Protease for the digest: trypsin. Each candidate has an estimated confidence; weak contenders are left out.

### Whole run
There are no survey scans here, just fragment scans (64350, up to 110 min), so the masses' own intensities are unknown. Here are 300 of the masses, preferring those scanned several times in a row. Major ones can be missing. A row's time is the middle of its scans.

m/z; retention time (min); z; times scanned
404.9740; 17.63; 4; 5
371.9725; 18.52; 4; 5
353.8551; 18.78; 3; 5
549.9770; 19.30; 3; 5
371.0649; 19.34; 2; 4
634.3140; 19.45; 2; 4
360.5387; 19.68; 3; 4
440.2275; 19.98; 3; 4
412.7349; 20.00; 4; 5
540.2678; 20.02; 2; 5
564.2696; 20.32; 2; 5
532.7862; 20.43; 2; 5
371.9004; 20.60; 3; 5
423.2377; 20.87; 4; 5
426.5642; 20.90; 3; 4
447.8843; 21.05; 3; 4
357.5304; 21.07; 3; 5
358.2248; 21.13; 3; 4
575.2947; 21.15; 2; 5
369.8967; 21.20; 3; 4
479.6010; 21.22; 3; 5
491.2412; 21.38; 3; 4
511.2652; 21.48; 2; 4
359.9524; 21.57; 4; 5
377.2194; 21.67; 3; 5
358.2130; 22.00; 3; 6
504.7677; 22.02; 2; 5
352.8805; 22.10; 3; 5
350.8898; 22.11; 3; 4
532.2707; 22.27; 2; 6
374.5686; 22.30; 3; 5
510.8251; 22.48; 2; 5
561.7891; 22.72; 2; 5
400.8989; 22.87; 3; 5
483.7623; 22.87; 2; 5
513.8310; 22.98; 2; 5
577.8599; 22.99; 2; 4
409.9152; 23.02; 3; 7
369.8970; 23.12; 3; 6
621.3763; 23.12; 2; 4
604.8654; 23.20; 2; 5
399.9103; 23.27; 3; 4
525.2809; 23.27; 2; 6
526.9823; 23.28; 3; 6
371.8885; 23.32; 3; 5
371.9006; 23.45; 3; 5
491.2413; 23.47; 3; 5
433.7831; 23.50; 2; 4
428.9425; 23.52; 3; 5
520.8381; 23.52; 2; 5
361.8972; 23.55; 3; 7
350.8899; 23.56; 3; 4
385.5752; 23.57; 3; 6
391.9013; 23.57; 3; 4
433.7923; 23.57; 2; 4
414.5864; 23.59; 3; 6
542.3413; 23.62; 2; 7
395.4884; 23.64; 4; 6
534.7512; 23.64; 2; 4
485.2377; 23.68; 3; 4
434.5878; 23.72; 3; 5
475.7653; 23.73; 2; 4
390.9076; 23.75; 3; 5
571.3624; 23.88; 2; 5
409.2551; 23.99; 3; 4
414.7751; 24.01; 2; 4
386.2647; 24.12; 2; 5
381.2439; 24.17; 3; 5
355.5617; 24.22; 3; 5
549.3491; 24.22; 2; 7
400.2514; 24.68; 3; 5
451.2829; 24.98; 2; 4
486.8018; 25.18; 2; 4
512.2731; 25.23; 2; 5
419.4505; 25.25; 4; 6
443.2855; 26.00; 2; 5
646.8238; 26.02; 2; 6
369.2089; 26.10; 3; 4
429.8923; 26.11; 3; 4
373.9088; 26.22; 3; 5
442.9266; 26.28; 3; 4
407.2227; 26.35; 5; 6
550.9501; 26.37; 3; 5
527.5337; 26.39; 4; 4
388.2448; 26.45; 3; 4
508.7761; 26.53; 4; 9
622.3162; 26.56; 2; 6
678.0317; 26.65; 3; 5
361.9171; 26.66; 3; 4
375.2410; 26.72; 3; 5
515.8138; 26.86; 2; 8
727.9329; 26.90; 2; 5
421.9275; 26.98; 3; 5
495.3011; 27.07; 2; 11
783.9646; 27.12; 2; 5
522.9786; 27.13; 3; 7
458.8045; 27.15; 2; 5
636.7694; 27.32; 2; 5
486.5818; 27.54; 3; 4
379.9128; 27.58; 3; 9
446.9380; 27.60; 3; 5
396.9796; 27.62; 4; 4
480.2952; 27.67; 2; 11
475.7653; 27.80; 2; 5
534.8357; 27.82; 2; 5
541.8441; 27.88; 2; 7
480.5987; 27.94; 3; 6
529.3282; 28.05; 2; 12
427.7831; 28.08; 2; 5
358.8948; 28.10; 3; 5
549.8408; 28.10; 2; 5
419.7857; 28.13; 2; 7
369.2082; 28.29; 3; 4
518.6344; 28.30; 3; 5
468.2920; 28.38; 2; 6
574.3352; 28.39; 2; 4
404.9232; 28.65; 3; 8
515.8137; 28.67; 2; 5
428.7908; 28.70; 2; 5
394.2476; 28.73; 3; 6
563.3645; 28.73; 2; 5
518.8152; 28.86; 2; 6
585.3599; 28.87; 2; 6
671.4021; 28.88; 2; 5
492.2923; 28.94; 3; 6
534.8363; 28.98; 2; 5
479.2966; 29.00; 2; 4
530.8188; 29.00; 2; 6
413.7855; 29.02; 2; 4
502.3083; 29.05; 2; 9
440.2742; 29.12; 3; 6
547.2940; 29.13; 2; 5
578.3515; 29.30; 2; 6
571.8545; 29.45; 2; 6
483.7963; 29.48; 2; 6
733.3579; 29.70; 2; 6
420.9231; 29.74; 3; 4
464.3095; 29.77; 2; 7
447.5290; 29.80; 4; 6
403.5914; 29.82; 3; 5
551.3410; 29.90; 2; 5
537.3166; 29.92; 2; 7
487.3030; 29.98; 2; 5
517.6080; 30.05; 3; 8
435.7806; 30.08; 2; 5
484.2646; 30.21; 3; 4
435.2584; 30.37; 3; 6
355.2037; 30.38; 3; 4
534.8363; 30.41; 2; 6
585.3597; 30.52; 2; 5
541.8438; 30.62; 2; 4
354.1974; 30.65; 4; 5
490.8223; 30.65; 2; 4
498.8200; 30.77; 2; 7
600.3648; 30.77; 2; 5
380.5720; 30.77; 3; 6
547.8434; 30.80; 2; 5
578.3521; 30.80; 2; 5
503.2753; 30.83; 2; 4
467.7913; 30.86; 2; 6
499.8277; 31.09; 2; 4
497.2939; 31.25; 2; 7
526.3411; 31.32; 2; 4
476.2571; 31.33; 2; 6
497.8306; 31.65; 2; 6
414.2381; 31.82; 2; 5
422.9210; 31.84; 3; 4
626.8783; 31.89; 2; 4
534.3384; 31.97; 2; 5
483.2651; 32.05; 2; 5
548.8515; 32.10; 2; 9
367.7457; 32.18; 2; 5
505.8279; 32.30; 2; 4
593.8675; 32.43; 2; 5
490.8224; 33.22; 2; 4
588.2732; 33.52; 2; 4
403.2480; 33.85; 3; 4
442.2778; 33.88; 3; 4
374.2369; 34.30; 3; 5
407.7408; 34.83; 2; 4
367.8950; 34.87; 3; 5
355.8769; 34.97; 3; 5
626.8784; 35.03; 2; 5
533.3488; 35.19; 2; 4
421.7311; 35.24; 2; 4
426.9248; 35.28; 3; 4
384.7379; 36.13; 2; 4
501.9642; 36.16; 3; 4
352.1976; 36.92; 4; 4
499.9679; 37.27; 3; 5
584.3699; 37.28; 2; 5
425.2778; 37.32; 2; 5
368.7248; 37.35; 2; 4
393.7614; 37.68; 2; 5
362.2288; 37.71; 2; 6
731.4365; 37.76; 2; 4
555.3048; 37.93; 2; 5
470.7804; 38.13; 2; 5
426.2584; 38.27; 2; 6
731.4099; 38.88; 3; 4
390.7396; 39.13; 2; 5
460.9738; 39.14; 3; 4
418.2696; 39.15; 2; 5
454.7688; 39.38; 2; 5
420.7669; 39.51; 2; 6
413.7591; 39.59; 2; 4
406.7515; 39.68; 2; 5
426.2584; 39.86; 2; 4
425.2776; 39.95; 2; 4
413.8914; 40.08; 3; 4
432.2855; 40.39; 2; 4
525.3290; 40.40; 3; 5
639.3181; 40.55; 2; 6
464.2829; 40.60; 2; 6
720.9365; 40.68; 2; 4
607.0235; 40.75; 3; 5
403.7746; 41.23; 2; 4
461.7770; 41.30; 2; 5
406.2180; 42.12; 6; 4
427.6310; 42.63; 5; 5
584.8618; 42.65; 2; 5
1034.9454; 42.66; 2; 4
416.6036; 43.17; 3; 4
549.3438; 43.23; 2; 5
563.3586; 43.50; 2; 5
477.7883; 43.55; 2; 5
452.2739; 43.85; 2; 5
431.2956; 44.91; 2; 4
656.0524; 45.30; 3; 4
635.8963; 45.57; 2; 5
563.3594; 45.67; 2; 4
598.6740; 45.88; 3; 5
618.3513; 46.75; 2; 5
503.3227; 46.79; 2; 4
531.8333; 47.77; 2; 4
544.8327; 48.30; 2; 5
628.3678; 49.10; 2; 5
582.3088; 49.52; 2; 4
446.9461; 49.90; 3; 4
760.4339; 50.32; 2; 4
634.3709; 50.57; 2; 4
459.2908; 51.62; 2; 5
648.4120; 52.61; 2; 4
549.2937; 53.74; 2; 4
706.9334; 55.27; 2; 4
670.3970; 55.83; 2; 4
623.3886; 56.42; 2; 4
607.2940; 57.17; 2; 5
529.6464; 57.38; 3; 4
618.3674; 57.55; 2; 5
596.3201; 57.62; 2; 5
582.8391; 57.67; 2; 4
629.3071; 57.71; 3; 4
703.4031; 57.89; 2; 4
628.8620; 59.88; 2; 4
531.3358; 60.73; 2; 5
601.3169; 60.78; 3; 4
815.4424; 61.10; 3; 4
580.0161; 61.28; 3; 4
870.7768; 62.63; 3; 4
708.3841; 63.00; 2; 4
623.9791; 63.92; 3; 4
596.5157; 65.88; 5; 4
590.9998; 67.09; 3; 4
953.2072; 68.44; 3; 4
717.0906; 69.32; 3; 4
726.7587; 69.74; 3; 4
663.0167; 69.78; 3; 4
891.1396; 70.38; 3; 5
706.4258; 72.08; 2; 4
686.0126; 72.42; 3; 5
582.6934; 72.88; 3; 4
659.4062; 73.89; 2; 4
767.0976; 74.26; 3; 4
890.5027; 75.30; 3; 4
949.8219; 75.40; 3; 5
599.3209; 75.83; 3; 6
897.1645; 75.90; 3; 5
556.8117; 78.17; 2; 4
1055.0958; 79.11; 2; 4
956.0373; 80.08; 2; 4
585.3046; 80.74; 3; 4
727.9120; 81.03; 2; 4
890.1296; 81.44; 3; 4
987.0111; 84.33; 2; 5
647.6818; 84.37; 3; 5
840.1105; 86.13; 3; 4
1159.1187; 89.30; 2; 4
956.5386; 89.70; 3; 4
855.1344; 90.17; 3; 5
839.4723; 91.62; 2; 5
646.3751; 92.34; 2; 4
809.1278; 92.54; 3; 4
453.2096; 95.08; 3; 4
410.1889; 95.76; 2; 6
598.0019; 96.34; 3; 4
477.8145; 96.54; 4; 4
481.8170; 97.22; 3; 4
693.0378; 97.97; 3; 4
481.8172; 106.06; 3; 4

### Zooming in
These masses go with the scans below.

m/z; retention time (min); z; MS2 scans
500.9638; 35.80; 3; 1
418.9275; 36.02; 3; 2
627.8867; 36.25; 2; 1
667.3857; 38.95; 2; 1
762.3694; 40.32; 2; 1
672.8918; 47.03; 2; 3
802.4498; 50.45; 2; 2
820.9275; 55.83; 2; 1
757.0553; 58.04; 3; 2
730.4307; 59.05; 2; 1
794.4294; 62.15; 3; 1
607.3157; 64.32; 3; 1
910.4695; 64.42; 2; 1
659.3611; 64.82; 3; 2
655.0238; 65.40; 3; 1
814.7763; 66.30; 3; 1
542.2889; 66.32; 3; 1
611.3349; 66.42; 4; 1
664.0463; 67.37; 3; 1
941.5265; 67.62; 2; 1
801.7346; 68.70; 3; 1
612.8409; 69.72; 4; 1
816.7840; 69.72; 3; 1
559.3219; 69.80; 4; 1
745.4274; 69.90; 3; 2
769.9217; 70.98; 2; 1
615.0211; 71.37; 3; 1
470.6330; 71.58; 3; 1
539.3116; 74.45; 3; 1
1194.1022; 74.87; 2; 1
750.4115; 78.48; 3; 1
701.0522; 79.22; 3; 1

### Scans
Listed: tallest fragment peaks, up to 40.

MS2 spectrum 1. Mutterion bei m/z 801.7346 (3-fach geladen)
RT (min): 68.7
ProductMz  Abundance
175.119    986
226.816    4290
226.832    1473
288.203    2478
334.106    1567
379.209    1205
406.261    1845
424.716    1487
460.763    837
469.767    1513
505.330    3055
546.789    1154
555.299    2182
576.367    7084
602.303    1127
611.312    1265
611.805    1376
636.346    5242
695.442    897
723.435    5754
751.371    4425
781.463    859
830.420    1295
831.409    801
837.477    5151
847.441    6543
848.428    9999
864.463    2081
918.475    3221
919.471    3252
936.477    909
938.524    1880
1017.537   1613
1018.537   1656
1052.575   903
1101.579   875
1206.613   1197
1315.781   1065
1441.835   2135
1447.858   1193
Fragment ions: 175.119 -> y1, 379.209 -> y3, 636.346 -> y6, 751.371 -> y7, 848.428 -> y8, 424.716 -> y8++, 919.471 -> y9, 1018.537 -> y10, 406.261 -> b1, 505.330 -> b2, 576.367 -> b3, 723.435 -> b4, 837.477 -> b5, 938.524 -> b6, 1052.575 -> b7, 830.420 -> y8-H2O, 695.442 -> a4, 334.106 -> int. GEM(ox)
Suggested sequence: (tmtpro)-TVAFNTNGEM(ox)VAPN(deam)GSIGFR
Match probability: 98%

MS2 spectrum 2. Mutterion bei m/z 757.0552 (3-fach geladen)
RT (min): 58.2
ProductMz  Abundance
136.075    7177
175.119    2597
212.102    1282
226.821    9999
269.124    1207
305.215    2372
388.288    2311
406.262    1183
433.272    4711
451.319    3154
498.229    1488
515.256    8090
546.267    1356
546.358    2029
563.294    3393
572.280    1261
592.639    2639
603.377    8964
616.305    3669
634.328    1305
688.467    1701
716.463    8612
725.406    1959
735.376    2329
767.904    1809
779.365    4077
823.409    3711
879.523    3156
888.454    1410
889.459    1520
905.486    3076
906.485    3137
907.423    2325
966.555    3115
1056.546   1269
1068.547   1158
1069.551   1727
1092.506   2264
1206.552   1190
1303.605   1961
Fragment ions: 175.119 -> y1, 515.256 -> y4, 616.305 -> y5, 779.365 -> y6, 907.423 -> y7, 1092.506 -> y9, 1206.552 -> y10, 1303.605 -> y11, 433.272 -> b1, 546.358 -> b2, 603.377 -> b3, 716.463 -> b4, 879.523 -> b5, 966.555 -> b6, 498.229 -> y4-NH3, 688.467 -> a4, 212.102 -> int. PN, 269.124 -> int. PNG, 136.075 -> Imm-Y, 305.215 -> cleaved tag
Suggested sequence: (tmtpro)-QIGIYSPNGQQYTPQDR
Match probability: 99%

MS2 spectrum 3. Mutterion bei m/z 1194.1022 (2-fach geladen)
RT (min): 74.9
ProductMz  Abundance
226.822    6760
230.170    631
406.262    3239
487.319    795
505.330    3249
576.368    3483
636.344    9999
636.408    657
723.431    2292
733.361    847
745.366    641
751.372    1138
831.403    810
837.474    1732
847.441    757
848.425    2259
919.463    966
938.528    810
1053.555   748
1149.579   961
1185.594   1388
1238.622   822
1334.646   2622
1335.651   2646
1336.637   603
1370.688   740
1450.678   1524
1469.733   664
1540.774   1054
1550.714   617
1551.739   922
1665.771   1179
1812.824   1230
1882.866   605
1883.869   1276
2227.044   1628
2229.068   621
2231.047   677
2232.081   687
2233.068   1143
Relative to scan 1, the neutral mass is about 15.99 Da lighter. Shared peaks include that scan's b3, b4, b5, b6, y6, y7, y8 and y9.
Fragment ions: 636.344 -> y6, 751.372 -> y7, 848.425 -> y8, 919.463 -> y9, 1149.579 -> y11, 1335.651 -> y13, 1550.714 -> y15, 1882.866 -> y18, 406.262 -> b1, 505.330 -> b2, 576.368 -> b3, 723.431 -> b4, 837.474 -> b5, 938.528 -> b6, 1238.622 -> b9, 733.361 -> y7-H2O, 831.403 -> y8-NH3, 487.319 -> b2-H2O, 1185.594 -> p-NH3++, 1883.869 -> y18 isotope
Suggested sequence: (tmtpro)-TVAFNTNGEMVAPN(deam)GSIGFR
Match probability: 98%

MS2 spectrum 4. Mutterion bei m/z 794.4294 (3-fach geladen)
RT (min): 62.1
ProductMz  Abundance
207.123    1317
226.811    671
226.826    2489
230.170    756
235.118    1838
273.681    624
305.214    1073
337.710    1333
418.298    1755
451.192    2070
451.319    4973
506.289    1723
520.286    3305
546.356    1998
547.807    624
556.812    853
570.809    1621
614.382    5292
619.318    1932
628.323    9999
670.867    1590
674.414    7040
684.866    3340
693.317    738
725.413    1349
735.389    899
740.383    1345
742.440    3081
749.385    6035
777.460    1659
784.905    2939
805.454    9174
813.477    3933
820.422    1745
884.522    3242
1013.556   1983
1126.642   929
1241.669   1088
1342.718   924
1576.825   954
Fragment ions: 451.319 -> y1, 614.382 -> y2, 742.440 -> y3, 813.477 -> y4, 884.522 -> y5, 1013.556 -> y6, 1126.642 -> y7, 1241.669 -> y8, 1342.718 -> y9, 740.383 -> y10++, 1576.825 -> y11, 418.298 -> b1, 546.356 -> b2, 674.414 -> b3, 805.454 -> b4, 520.286 -> b6++, 570.809 -> b7++, 628.323 -> b8++, 684.866 -> b9++, 749.385 -> b10++, 784.905 -> b11++, 820.422 -> b12++, 725.413 -> y3-NH3, 619.318 -> b8-H2O++, 777.460 -> a4, 207.123 -> int. PH-CO, 235.118 -> int. PH, 451.192 -> int. PHTD, 693.317 -> int. PHTDLE, 305.214 -> cleaved tag
Suggested sequence: (tmtpro)-LQQMPHTDLEAAQYK(tmtpro)
Match probability: 99%

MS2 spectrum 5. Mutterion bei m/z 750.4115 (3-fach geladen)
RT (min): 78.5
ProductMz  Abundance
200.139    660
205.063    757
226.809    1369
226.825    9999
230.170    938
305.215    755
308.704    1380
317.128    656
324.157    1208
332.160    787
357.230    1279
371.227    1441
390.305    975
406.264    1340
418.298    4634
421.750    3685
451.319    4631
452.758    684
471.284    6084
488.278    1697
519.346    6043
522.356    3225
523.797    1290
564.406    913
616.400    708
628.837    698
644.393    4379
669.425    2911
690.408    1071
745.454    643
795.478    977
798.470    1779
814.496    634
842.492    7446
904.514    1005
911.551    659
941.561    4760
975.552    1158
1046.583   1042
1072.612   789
Fragment ions: -
Suggested sequence: unknown

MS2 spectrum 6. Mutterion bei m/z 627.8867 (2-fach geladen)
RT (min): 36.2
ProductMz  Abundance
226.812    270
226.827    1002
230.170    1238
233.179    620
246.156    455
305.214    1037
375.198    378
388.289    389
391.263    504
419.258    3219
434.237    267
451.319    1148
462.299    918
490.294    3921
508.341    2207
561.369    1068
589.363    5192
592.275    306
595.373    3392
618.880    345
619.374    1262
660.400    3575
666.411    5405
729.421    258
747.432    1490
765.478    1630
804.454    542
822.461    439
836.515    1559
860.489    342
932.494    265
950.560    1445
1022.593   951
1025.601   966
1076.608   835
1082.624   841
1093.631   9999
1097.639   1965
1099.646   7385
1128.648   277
Fragment ions: 451.319 -> y1, 508.341 -> y2, 595.373 -> y3, 666.411 -> y4, 765.478 -> y5, 836.515 -> y6, 419.258 -> b1, 490.294 -> b2, 589.363 -> b3, 660.400 -> b4, 747.432 -> b5, 804.454 -> b6, 729.421 -> b5-H2O, 391.263 -> a1, 462.299 -> a2, 561.369 -> a3, 618.880 -> p-H2O++, 619.374 -> p-NH3++, 305.214 -> cleaved tag
Suggested sequence: (tmtpro)-NAVASGK(tmtpro)
Match probability: 99%

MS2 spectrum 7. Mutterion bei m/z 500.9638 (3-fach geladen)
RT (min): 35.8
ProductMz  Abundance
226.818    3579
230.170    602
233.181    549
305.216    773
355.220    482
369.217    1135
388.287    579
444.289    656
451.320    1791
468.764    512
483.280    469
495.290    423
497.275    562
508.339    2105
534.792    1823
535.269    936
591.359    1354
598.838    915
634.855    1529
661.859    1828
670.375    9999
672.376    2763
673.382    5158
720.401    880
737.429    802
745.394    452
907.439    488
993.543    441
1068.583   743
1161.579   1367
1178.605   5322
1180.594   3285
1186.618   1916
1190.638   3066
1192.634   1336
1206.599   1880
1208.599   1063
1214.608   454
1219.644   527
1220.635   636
Fragment ions: 451.320 -> y1, 508.339 -> y2, 737.429 -> b3, 369.217 -> b3++, 993.543 -> b5, 497.275 -> b5++, 591.359 -> b2-NH3, 720.401 -> b3-NH3, 495.290 -> p-NH3+++, 305.216 -> cleaved tag
Suggested sequence: (tmtpro)-RFEQQGK(tmtpro)
Match probability: 80%

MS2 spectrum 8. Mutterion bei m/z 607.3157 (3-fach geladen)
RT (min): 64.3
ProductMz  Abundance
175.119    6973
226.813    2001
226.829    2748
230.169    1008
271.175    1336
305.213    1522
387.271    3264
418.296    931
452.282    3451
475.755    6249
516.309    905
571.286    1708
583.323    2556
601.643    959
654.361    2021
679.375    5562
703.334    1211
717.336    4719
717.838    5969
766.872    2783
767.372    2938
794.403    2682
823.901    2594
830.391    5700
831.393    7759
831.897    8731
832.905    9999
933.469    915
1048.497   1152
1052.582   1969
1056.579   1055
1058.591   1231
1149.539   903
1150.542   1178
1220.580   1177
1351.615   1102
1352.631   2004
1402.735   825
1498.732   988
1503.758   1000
Fragment ions: 175.119 -> y1, 387.271 -> y3, 516.309 -> y4, 679.375 -> y5, 794.403 -> y6, 475.755 -> y7++, 452.282 -> b1, 583.323 -> b2, 654.361 -> b3, 571.286 -> b7++, 717.336 -> b9++, 766.872 -> b10++, 271.175 -> y2-NH3, 933.469 -> y7-NH3, 1048.497 -> y8-NH3, 1220.580 -> y10-NH3, 601.643 -> p-NH3+++, 305.213 -> cleaved tag, 717.838 -> b9++ isotope, 767.372 -> b10++ isotope
Suggested sequence: (tmtpro)-FMATDRDYEVLR
Match probability: 99%

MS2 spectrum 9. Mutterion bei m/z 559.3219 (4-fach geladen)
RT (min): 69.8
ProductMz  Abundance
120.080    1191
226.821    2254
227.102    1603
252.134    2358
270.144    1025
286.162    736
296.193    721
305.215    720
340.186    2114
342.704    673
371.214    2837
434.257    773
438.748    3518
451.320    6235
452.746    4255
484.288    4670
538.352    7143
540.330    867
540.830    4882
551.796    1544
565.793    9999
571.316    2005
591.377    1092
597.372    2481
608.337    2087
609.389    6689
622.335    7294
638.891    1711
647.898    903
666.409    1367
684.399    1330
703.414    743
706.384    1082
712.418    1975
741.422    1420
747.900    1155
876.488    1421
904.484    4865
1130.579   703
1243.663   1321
Fragment ions: 451.320 -> y1, 538.352 -> y2, 609.389 -> y3, 434.257 -> b1, 571.316 -> b2, 286.162 -> b2++, 684.399 -> b3, 342.704 -> b3++, 741.422 -> b4, 371.214 -> b4++, 904.484 -> b5, 452.746 -> b5++, 1130.579 -> b7, 565.793 -> b7++, 1243.663 -> b8, 622.335 -> b8++, 706.384 -> b10++, 591.377 -> y3-H2O, 296.193 -> y3-H2O++, 747.900 -> b11-H2O++, 876.488 -> a5, 227.102 -> int. PE, 252.134 -> int. PAT-H2O, 270.144 -> int. PAT, 340.186 -> int. PEL, 305.215 -> cleaved tag
Suggested sequence: (tmtpro)-EHLGYPELPATIASK(tmtpro)
Match probability: 99%

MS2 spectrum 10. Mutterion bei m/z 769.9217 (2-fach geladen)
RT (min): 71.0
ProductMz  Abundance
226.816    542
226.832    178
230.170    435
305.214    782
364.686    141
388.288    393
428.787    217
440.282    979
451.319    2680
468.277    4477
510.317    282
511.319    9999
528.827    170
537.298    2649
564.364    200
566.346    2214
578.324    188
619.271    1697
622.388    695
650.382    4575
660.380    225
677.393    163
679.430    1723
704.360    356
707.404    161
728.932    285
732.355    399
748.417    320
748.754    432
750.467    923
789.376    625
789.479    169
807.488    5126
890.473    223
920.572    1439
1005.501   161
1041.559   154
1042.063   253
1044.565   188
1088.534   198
Fragment ions: 451.319 -> y1, 566.346 -> y2, 679.430 -> y3, 750.467 -> y4, 807.488 -> y5, 920.572 -> y6, 468.277 -> b1, 619.271 -> b2, 732.355 -> b3, 789.376 -> b4, 789.479 -> y5-H2O, 440.282 -> a1, 704.360 -> a3, 305.214 -> cleaved tag
Suggested sequence: (tmtpro)-YC(triox)LGAIDK(tmtpro)
Match probability: 80%
Other possibilities: (tmtpro)-YC(triox)LGALDK(tmtpro) - 10%

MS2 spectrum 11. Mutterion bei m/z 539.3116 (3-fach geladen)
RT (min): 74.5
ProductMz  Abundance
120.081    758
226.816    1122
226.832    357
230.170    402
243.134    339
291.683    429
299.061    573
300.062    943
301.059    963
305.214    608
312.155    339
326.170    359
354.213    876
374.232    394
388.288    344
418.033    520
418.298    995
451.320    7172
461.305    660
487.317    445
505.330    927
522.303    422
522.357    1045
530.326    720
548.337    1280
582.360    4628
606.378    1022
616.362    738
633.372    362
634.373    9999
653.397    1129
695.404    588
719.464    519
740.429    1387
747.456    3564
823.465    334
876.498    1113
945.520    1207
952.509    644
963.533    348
Fragment ions: 451.320 -> y1, 582.360 -> y2, 291.683 -> y2++, 653.397 -> y3, 740.429 -> y4, 418.298 -> b1, 505.330 -> b2, 634.373 -> b3, 747.456 -> b4, 876.498 -> b5, 963.533 -> b6, 487.317 -> b2-H2O, 616.362 -> b3-H2O, 945.520 -> b6-H2O, 606.378 -> a3, 719.464 -> a4, 243.134 -> int. EI, 305.214 -> cleaved tag
Suggested sequence: (tmtpro)-LSEIESAMK(tmtpro)
Match probability: 99%
Apparently also in the isolation window: (tmtpro)-GVSFQELPIDGNAAK(tmtpro), charge 4, m/z 539.31; its peaks: 461.305 -> b2, 522.357 -> y2, 548.337 -> b3, 695.404 -> b4, 823.465 -> b5, 952.509 -> b6

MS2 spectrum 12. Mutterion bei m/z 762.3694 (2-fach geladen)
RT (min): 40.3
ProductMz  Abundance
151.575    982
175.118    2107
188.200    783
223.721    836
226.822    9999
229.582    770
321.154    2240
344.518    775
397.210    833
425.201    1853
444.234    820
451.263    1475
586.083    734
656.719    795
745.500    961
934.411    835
Fragment ions: -
Suggested sequence: no reliable match

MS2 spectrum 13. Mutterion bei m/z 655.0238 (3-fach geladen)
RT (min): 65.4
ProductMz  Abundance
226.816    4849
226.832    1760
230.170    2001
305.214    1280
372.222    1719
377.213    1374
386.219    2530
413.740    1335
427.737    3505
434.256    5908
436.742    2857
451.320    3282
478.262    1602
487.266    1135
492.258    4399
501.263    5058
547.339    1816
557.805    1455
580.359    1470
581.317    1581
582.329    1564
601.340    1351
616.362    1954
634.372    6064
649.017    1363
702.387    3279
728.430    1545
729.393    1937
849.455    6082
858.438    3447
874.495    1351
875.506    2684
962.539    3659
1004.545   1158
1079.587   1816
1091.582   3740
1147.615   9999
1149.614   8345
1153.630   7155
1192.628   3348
Fragment ions: 601.340 -> y5, 702.387 -> y6, 849.455 -> y7, 962.539 -> y8, 1091.582 -> y9, 1192.628 -> y10, 434.256 -> b1, 547.339 -> b2, 634.372 -> b3, 386.219 -> b4++, 436.742 -> b5++, 501.263 -> b6++, 557.805 -> b7++, 616.362 -> b3-H2O, 377.213 -> b4-H2O++, 427.737 -> b5-H2O++, 492.258 -> b6-H2O++, 649.017 -> p-H2O+++, 305.214 -> cleaved tag
Suggested sequence: (tmtpro)-ELSHTEIFTQIANR
Match probability: 99%

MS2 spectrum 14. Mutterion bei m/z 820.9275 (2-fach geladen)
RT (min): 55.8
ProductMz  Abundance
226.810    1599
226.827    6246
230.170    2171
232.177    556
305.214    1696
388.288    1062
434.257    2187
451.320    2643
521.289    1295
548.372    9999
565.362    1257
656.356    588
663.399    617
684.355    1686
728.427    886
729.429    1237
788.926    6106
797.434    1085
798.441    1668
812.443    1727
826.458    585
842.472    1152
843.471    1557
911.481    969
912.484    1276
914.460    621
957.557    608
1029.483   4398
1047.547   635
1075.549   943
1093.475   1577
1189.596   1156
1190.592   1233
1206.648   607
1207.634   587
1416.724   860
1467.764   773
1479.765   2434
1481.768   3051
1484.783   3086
Fragment ions: 451.320 -> y1, 548.372 -> y2, 663.399 -> y3, 826.458 -> y4, 1189.596 -> y7, 1093.475 -> b6, 914.460 -> b5-CH4SO, 1029.483 -> b6-CH4SO, 788.926 -> p-CH4SO++, 305.214 -> cleaved tag, 1190.592 -> y7 isotope
Suggested sequence: (tmtpro)-M(ox)SFEYDPK(tmtpro)
Match probability: 80%
Other possibilities: (tmtpro)-M(ox)AYEYDPK(tmtpro) - 20%

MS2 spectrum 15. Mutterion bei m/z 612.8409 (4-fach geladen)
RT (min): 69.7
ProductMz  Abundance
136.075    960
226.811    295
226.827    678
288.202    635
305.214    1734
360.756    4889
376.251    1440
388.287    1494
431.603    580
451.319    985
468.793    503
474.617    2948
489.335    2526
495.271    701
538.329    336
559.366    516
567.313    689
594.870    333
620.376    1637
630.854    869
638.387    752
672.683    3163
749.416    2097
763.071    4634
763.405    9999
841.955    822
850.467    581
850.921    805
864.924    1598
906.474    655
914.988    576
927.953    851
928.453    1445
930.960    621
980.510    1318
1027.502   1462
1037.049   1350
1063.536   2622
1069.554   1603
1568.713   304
Fragment ions: 451.319 -> y1, 360.756 -> y3++, 468.793 -> y5++, 431.603 -> y8+++, 474.617 -> y9+++, 850.467 -> y11++, 567.313 -> y11+++, 914.988 -> y12++, 980.510 -> y13++, 1037.049 -> y14++, 376.251 -> b1, 489.335 -> b2, 620.376 -> b3, 749.416 -> b4, 1027.502 -> b6, 864.924 -> b12++, 538.329 -> y6-NH3++, 594.870 -> y7-NH3++, 638.387 -> y8-NH3++, 841.955 -> y11-NH3++, 906.474 -> y12-NH3++, 136.075 -> Imm-Y, 305.214 -> cleaved tag
Suggested sequence: (tmtpro)-ALMEYDESLRSELRK(tmtpro)
Match probability: 99%

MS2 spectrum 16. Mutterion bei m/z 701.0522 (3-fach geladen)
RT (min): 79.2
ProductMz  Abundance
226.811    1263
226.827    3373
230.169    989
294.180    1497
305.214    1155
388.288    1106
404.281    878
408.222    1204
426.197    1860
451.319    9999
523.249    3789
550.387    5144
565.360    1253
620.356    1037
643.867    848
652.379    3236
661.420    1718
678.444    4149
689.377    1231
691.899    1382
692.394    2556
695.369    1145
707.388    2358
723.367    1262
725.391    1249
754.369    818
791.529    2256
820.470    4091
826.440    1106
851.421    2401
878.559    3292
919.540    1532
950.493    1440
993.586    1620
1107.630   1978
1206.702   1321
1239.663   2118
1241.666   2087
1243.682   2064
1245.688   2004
Fragment ions: 451.319 -> y1, 565.360 -> y2, 725.391 -> y3, 826.440 -> y4, 404.281 -> b1, 620.356 -> b3, 707.388 -> b4, 820.470 -> b5, 919.540 -> b6, 689.377 -> b4-H2O, 695.369 -> p-NH3+++, 305.214 -> cleaved tag
Suggested sequence: (tmtpro)-VTDSLVQDLTC(cam)NK(tmtpro)
Match probability: 99%

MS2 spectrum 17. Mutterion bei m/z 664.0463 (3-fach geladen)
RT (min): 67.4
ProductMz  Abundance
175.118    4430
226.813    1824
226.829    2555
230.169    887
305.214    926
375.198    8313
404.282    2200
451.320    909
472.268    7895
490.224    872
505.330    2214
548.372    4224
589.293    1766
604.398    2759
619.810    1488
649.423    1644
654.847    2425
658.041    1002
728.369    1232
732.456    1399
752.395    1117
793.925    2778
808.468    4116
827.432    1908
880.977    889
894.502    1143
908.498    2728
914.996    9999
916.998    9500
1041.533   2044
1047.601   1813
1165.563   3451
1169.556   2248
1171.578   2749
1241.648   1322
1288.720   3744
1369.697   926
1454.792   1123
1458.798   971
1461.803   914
Fragment ions: 175.118 -> y1, 375.198 -> y3, 490.224 -> y4, 589.293 -> y5, 472.268 -> y8++, 793.925 -> y14++, 404.282 -> b1, 505.330 -> b2, 604.398 -> b3, 732.456 -> b4, 1047.601 -> b7, 808.468 -> b12++, 728.369 -> y6-NH3, 827.432 -> y7-NH3, 1041.533 -> y9-NH3, 1241.648 -> y11-NH3, 1369.697 -> y12-NH3, 658.041 -> p-H2O+++, 305.214 -> cleaved tag
Suggested sequence: (tmtpro)-VTVQSLDVVRVDAER
Match probability: 99%

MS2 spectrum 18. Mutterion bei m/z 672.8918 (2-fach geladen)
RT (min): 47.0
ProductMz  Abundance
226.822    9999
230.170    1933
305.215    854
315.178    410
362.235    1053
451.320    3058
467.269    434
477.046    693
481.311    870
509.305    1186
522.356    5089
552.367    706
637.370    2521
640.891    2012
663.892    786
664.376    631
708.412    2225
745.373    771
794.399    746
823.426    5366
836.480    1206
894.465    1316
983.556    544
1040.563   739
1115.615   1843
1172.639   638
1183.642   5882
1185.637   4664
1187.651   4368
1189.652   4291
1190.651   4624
Fragment ions: 451.320 -> y1, 522.356 -> y2, 836.480 -> y5, 983.556 -> y6, 362.235 -> b1, 509.305 -> b2, 637.370 -> b3, 823.426 -> b5, 894.465 -> b6, 481.311 -> a2, 663.892 -> p-H2O++, 664.376 -> p-NH3++, 305.215 -> cleaved tag
Suggested sequence: (tmtpro)-GFQAN(deam)AK(tmtpro)
Match probability: 99%

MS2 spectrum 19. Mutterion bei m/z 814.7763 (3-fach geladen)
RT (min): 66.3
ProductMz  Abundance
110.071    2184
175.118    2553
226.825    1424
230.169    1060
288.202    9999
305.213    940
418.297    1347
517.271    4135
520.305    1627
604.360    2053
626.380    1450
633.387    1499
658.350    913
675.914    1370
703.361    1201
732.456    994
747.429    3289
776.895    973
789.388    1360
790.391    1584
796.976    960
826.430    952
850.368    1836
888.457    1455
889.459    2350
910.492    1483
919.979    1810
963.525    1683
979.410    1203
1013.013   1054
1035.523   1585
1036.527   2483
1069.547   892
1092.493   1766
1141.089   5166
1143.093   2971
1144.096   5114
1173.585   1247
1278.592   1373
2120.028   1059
Fragment ions: 175.118 -> y1, 517.271 -> y4, 850.368 -> y7, 979.410 -> y8, 1092.493 -> y9, 1278.592 -> y11, 919.979 -> y13++, 1013.013 -> y15++, 418.297 -> b1, 604.360 -> b3, 626.380 -> b6++, 675.914 -> b7++, 732.456 -> b8++, 796.976 -> b9++, 963.525 -> b12++, 305.213 -> cleaved tag
Suggested sequence: (tmtpro)-LADK(tmtpro)QSVLEMSDVNER
Match probability: 99%
Apparently also in the isolation window: (tmtpro)-TNLNYQQTHFVMSAPDIR, charge 3, m/z 813.75; its peaks: 288.202 -> y2, 520.305 -> b2, 633.387 -> b3, 658.350 -> y6, 747.429 -> b4, 789.388 -> y7, 888.457 -> y8, 910.492 -> b5, 1035.523 -> y9

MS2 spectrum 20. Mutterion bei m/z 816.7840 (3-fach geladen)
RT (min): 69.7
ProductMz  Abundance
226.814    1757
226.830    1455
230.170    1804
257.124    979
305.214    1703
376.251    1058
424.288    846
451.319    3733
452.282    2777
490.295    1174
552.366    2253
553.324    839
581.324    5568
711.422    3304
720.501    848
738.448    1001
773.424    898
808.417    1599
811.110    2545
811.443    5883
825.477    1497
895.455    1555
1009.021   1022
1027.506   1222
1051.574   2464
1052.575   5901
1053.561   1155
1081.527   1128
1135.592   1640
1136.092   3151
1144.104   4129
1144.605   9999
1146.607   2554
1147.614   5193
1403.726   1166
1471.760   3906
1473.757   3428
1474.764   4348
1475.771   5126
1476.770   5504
Same neutral mass as scan 15, at another charge and at about the same time. The peaks in common include scan 15's b1, b6 and y1.
Fragment ions: 451.319 -> y1, 720.501 -> y3, 711.422 -> y9++, 376.251 -> b1, 1027.506 -> b6, 811.110 -> p-NH3+++, 305.214 -> cleaved tag, 811.443 -> p-NH3+++ isotope
Suggested sequence: (tmtpro)-ALMEYDESLRSELRK(tmtpro)
Match probability: 90%

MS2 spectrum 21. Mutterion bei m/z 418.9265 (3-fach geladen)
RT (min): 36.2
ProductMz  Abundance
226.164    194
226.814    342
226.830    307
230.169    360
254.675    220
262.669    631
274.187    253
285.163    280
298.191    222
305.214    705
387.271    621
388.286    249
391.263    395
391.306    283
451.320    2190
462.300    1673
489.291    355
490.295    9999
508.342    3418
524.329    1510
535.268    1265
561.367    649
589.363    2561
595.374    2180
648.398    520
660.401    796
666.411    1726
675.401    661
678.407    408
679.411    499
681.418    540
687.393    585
The same neutral mass as scan 6, in a different charge state and at about the same time. The peaks in common include scan 6's b2, b3, b4, y1, y2, y3 and y4.
Fragment ions: 451.320 -> y1, 226.164 -> y1++, 508.342 -> y2, 254.675 -> y2++, 595.374 -> y3, 298.191 -> y3++, 666.411 -> y4, 490.295 -> b2, 589.363 -> b3, 660.401 -> b4, 648.398 -> y4-H2O, 391.263 -> a1, 462.300 -> a2, 561.367 -> a3, 305.214 -> cleaved tag
Suggested sequence: (tmtpro)-NAVASGK(tmtpro)
Match probability: 98%

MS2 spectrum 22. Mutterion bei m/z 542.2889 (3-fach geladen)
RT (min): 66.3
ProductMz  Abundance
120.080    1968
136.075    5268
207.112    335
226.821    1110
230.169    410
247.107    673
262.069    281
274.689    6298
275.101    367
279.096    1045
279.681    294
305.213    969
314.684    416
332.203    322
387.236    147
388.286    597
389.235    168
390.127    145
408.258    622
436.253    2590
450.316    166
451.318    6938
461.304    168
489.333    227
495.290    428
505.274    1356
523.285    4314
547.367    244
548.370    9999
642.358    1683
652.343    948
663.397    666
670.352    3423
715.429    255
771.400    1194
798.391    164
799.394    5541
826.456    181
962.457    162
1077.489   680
Fragment ions: 451.318 -> y1, 548.370 -> y2, 274.689 -> y2++, 663.397 -> y3, 332.203 -> y3++, 826.456 -> y4, 436.253 -> b1, 523.285 -> b2, 670.352 -> b3, 799.394 -> b4, 962.457 -> b5, 1077.489 -> b6, 505.274 -> b2-H2O, 652.343 -> b3-H2O, 408.258 -> a1, 495.290 -> a2, 642.358 -> a3, 771.400 -> a4, 279.096 -> int. YD, 120.080 -> Imm-F, 136.075 -> Imm-Y, 305.213 -> cleaved tag
Suggested sequence: (tmtpro)-MSFEYDPK(tmtpro)
Match probability: 99%

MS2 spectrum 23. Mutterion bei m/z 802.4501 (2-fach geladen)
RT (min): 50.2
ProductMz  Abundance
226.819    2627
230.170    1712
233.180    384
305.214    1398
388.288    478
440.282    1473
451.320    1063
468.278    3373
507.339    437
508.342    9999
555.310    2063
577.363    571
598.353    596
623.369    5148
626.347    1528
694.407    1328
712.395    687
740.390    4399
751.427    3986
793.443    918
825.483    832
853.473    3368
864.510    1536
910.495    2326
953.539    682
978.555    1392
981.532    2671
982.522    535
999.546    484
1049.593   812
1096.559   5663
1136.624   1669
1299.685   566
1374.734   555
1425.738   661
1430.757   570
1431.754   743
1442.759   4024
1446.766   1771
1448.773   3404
Fragment ions: 451.320 -> y1, 508.342 -> y2, 623.369 -> y3, 694.407 -> y4, 751.427 -> y5, 864.510 -> y6, 978.555 -> y7, 1049.593 -> y8, 1136.624 -> y9, 468.278 -> b1, 555.310 -> b2, 626.347 -> b3, 740.390 -> b4, 853.473 -> b5, 910.495 -> b6, 981.532 -> b7, 1096.559 -> b8, 440.282 -> a1, 598.353 -> a3, 712.395 -> a4, 825.483 -> a5, 953.539 -> a7, 793.443 -> p-H2O++, 305.214 -> cleaved tag
Suggested sequence: (tmtpro)-YSANLGAN(deam)GK(tmtpro)
Match probability: 99%

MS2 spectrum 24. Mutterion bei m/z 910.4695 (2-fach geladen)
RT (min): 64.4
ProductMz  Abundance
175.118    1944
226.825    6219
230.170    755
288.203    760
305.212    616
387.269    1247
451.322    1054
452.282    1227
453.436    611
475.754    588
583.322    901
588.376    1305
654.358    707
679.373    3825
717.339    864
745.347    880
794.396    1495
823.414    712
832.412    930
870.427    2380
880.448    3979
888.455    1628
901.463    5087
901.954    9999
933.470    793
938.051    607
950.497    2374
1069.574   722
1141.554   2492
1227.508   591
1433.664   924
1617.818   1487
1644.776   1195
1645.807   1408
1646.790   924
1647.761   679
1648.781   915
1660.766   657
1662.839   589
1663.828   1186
Same neutral mass as scan 8, in a different charge state and at about the same time. Shared peaks include scan 8's b2, b3, b9++, y1, y3, y5, y6 and y7++.
Fragment ions: 175.118 -> y1, 288.203 -> y2, 387.269 -> y3, 679.373 -> y5, 794.396 -> y6, 950.497 -> y7, 475.754 -> y7++, 452.282 -> b1, 583.322 -> b2, 654.358 -> b3, 870.427 -> b5, 1141.554 -> b7, 1433.664 -> b9, 717.339 -> b9++, 1645.807 -> b11, 823.414 -> b11++, 933.470 -> y7-NH3, 1617.818 -> a11, 901.463 -> p-H2O++, 901.954 -> p-NH3++, 305.212 -> cleaved tag
Suggested sequence: (tmtpro)-FMATDRDYEVLR
Match probability: 99%

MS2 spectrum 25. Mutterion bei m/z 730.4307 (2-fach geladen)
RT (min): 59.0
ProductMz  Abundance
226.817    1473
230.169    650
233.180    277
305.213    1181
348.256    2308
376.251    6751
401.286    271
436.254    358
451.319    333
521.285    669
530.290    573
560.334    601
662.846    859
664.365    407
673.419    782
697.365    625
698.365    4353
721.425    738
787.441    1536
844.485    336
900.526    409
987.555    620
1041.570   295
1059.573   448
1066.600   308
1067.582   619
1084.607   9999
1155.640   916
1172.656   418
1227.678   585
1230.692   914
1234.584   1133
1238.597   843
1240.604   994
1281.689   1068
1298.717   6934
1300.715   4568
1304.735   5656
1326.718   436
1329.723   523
Fragment ions: 401.286 -> y3, 787.441 -> y8, 900.526 -> y9, 987.555 -> y10, 1084.607 -> y11, 376.251 -> b1, 560.334 -> b3, 673.419 -> b4, 844.485 -> b7, 1059.573 -> b9, 1172.656 -> b10, 1066.600 -> y11-H2O, 1067.582 -> y11-NH3, 1041.570 -> b9-H2O, 1155.640 -> b10-NH3, 348.256 -> a1, 721.425 -> p-H2O++, 305.213 -> cleaved tag
Suggested sequence: (tmtpro)-APSIGGGQSLIR
Match probability: 99%

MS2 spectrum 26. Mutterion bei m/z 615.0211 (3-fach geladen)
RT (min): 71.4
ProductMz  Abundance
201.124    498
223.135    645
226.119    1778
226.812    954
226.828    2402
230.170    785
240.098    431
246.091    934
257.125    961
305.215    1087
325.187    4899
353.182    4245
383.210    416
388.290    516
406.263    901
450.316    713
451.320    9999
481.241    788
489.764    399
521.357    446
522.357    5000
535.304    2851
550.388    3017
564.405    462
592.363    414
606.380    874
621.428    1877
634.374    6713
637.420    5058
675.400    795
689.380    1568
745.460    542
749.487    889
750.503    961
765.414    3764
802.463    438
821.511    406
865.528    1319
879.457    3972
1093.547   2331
Fragment ions: 451.320 -> y1, 550.388 -> y2, 637.420 -> y3, 750.503 -> y4, 865.528 -> y5, 406.263 -> b1, 535.304 -> b2, 634.374 -> b3, 765.414 -> b4, 879.457 -> b5, 1093.547 -> b7, 606.380 -> a3, 201.124 -> int. IS, 246.091 -> int. MN, 305.215 -> cleaved tag
Suggested sequence: (tmtpro)-TEVMNVDISVK(tmtpro)
Match probability: 99%

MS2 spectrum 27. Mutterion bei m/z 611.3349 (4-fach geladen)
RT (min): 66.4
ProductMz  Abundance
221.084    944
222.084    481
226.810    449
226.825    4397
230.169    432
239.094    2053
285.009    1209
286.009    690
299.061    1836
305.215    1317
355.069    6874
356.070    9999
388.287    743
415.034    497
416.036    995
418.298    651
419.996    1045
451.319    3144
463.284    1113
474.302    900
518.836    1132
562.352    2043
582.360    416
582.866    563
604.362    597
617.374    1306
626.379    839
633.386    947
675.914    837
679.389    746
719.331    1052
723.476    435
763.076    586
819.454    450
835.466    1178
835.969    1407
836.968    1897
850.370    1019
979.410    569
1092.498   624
The same neutral mass as scan 19, in a different charge state and at about the same time. Recurring here: scan 19's b1, b3, b6++, b7++, y7, y8 and y9.
Fragment ions: 719.331 -> y6, 850.370 -> y7, 979.410 -> y8, 1092.498 -> y9, 418.298 -> b1, 604.362 -> b3, 518.836 -> b4++, 582.866 -> b5++, 626.379 -> b6++, 675.914 -> b7++, 617.374 -> b6-H2O++, 305.215 -> cleaved tag
Suggested sequence: (tmtpro)-LADK(tmtpro)QSVLEMSDVNER
Match probability: 99%

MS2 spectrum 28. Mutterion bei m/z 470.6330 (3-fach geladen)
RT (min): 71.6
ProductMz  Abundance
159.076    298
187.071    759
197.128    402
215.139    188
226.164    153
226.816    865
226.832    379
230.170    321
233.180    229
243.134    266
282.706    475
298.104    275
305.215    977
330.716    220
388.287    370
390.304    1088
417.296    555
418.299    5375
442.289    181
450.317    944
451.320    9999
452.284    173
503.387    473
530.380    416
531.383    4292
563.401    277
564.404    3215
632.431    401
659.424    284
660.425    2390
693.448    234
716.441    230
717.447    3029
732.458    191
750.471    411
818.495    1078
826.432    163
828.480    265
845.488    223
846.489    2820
Fragment ions: 451.320 -> y1, 226.164 -> y1++, 564.404 -> y2, 282.706 -> y2++, 693.448 -> y3, 750.471 -> y4, 418.299 -> b1, 531.383 -> b2, 660.425 -> b3, 717.447 -> b4, 846.489 -> b5, 732.458 -> y4-H2O, 828.480 -> b5-H2O, 390.304 -> a1, 503.387 -> a2, 632.431 -> a3, 818.495 -> a5, 159.076 -> int. EG-CO, 187.071 -> int. EG, 215.139 -> int. LE-CO, 243.134 -> int. LE, 305.215 -> cleaved tag
Suggested sequence: (tmtpro)-LLEGELK(tmtpro)
Match probability: 99%

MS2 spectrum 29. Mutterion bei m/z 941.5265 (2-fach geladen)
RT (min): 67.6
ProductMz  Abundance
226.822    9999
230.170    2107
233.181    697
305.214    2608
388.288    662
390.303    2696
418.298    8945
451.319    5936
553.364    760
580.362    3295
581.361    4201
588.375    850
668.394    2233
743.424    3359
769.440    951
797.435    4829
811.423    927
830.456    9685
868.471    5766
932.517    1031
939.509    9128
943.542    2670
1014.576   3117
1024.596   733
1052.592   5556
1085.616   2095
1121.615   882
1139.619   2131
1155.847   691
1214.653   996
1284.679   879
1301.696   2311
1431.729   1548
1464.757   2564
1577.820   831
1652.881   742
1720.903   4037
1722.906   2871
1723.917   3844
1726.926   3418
Fragment ions: 451.319 -> y1, 580.362 -> y2, 743.424 -> y3, 830.456 -> y4, 943.542 -> y5, 1014.576 -> y6, 1085.616 -> y7, 1214.653 -> y8, 1301.696 -> y9, 1464.757 -> y10, 418.298 -> b1, 581.361 -> b2, 668.394 -> b3, 797.435 -> b4, 868.471 -> b5, 939.509 -> b6, 1052.592 -> b7, 1139.619 -> b8, 1431.729 -> b10, 1121.615 -> b8-H2O, 1284.679 -> b9-H2O, 390.303 -> a1, 553.364 -> a2, 769.440 -> a4, 1024.596 -> a7, 932.517 -> p-H2O++, 305.214 -> cleaved tag
Suggested sequence: (tmtpro)-LYSEAAISYEK(tmtpro)
Match probability: 99%

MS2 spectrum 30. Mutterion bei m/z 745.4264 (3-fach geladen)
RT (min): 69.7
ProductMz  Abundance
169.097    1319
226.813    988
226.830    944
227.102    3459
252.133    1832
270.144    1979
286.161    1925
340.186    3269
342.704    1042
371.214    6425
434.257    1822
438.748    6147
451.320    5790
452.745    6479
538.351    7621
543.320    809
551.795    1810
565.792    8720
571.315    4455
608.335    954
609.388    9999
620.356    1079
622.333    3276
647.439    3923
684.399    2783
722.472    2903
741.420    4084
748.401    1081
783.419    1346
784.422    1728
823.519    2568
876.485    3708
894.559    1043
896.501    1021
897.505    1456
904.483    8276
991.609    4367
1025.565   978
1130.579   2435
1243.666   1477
Same neutral mass as scan 9, in a different charge state and at about the same time. Recurring here: scan 9's b5++, b7, b7++, b8, b8++, y1, y2 and y3.
Fragment ions: 451.320 -> y1, 538.351 -> y2, 609.388 -> y3, 722.472 -> y4, 823.519 -> y5, 894.559 -> y6, 991.609 -> y7, 434.257 -> b1, 571.315 -> b2, 286.161 -> b2++, 684.399 -> b3, 342.704 -> b3++, 741.420 -> b4, 371.214 -> b4++, 904.483 -> b5, 452.745 -> b5++, 1130.579 -> b7, 565.792 -> b7++, 1243.666 -> b8, 622.333 -> b8++, 543.320 -> a2, 876.485 -> a5, 169.097 -> int. PA, 227.102 -> int. PE, 252.133 -> int. PAT-H2O, 270.144 -> int. PAT, 340.186 -> int. PEL
Suggested sequence: (tmtpro)-EHLGYPELPATIASK(tmtpro)
Match probability: 99%
Apparently also in the isolation window: (tmtpro)-VTDYLQM(ox)GQEVPVK(tmtpro), charge 3, m/z 744.41; its peaks: 620.356 -> b3, 647.439 -> y3, 783.419 -> b4, 896.501 -> b5

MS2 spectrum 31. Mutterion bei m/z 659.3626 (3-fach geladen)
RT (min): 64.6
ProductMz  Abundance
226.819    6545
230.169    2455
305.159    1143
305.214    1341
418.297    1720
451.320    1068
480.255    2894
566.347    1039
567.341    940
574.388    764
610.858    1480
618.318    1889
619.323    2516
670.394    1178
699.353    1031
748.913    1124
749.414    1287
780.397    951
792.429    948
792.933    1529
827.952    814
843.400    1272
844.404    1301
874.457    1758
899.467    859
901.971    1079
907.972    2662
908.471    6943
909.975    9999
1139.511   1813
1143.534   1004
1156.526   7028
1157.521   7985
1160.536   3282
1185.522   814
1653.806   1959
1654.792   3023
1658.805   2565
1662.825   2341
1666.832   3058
Fragment ions: 480.255 -> y4, 843.400 -> y7, 418.297 -> b1, 567.341 -> b5++, 610.858 -> b6++, 748.913 -> b8++, 792.429 -> b9++, 827.952 -> b10++, 305.159 -> y2-NH3, 305.214 -> cleaved tag, 749.414 -> b8++ isotope, 792.933 -> b9++ isotope, 844.404 -> y7 isotope
Suggested sequence: (tmtpro)-IK(tmtpro)D(-h2o)GESFESAFR
Match probability: 25%
Other possibilities: (tmtpro)-IK(tmtpro)DGE(-h2o)SFESAFR - 15%

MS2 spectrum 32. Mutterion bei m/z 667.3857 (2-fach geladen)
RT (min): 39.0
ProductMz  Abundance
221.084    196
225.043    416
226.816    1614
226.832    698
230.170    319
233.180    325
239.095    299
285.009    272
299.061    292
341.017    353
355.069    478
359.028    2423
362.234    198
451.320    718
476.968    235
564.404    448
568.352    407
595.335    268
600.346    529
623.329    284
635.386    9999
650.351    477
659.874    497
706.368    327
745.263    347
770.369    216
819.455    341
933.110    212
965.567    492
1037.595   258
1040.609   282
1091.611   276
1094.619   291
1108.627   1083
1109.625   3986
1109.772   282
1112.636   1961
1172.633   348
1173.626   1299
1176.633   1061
Fragment ions: 451.320 -> y1, 564.404 -> y2, 362.234 -> b1, 623.329 -> b4, 770.369 -> b5, 706.368 -> b5-CH4SO, 819.455 -> b6-CH4SO, 595.335 -> a4, 635.386 -> p-CH4SO++
Suggested sequence: (tmtpro)-GSSSM(ox)LK(tmtpro)
Match probability: 90%

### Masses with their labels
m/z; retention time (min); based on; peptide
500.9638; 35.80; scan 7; (tmtpro)-RFEQQGK(tmtpro) (uncertain)
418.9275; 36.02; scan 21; (tmtpro)-NAVASGK(tmtpro)
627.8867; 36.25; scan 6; (tmtpro)-NAVASGK(tmtpro)
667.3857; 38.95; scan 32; (tmtpro)-GSSSM(ox)LK(tmtpro)
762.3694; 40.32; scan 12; no label
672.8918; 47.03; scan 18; (tmtpro)-GFQAN(deam)AK(tmtpro)
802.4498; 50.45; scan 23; (tmtpro)-YSANLGAN(deam)GK(tmtpro)
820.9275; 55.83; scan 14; (tmtpro)-M(ox)SFEYDPK(tmtpro) (uncertain)
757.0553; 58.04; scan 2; (tmtpro)-QIGIYSPNGQQYTPQDR
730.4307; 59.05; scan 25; (tmtpro)-APSIGGGQSLIR
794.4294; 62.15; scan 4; (tmtpro)-LQQMPHTDLEAAQYK(tmtpro)
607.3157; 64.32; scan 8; (tmtpro)-FMATDRDYEVLR
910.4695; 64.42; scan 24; (tmtpro)-FMATDRDYEVLR
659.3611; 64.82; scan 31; (tmtpro)-IK(tmtpro)D(-h2o)GESFESAFR (only a guess)
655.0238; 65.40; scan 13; (tmtpro)-ELSHTEIFTQIANR
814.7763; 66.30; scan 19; (tmtpro)-LADK(tmtpro)QSVLEMSDVNER
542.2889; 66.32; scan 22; (tmtpro)-MSFEYDPK(tmtpro)
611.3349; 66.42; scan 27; (tmtpro)-LADK(tmtpro)QSVLEMSDVNER
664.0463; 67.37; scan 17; (tmtpro)-VTVQSLDVVRVDAER
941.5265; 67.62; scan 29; (tmtpro)-LYSEAAISYEK(tmtpro)
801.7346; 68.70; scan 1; (tmtpro)-TVAFNTNGEM(ox)VAPN(deam)GSIGFR
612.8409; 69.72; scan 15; (tmtpro)-ALMEYDESLRSELRK(tmtpro)
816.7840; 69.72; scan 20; (tmtpro)-ALMEYDESLRSELRK(tmtpro)
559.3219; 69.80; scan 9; (tmtpro)-EHLGYPELPATIASK(tmtpro)
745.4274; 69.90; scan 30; (tmtpro)-EHLGYPELPATIASK(tmtpro)
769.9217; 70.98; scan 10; (tmtpro)-YC(triox)LGAIDK(tmtpro) (I or L uncertain)
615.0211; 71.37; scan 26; (tmtpro)-TEVMNVDISVK(tmtpro)
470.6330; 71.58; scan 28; (tmtpro)-LLEGELK(tmtpro)
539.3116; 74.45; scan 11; (tmtpro)-LSEIESAMK(tmtpro)
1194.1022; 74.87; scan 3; (tmtpro)-TVAFNTNGEMVAPN(deam)GSIGFR
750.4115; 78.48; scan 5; no label
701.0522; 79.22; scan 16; (tmtpro)-VTDSLVQDLTC(cam)NK(tmtpro)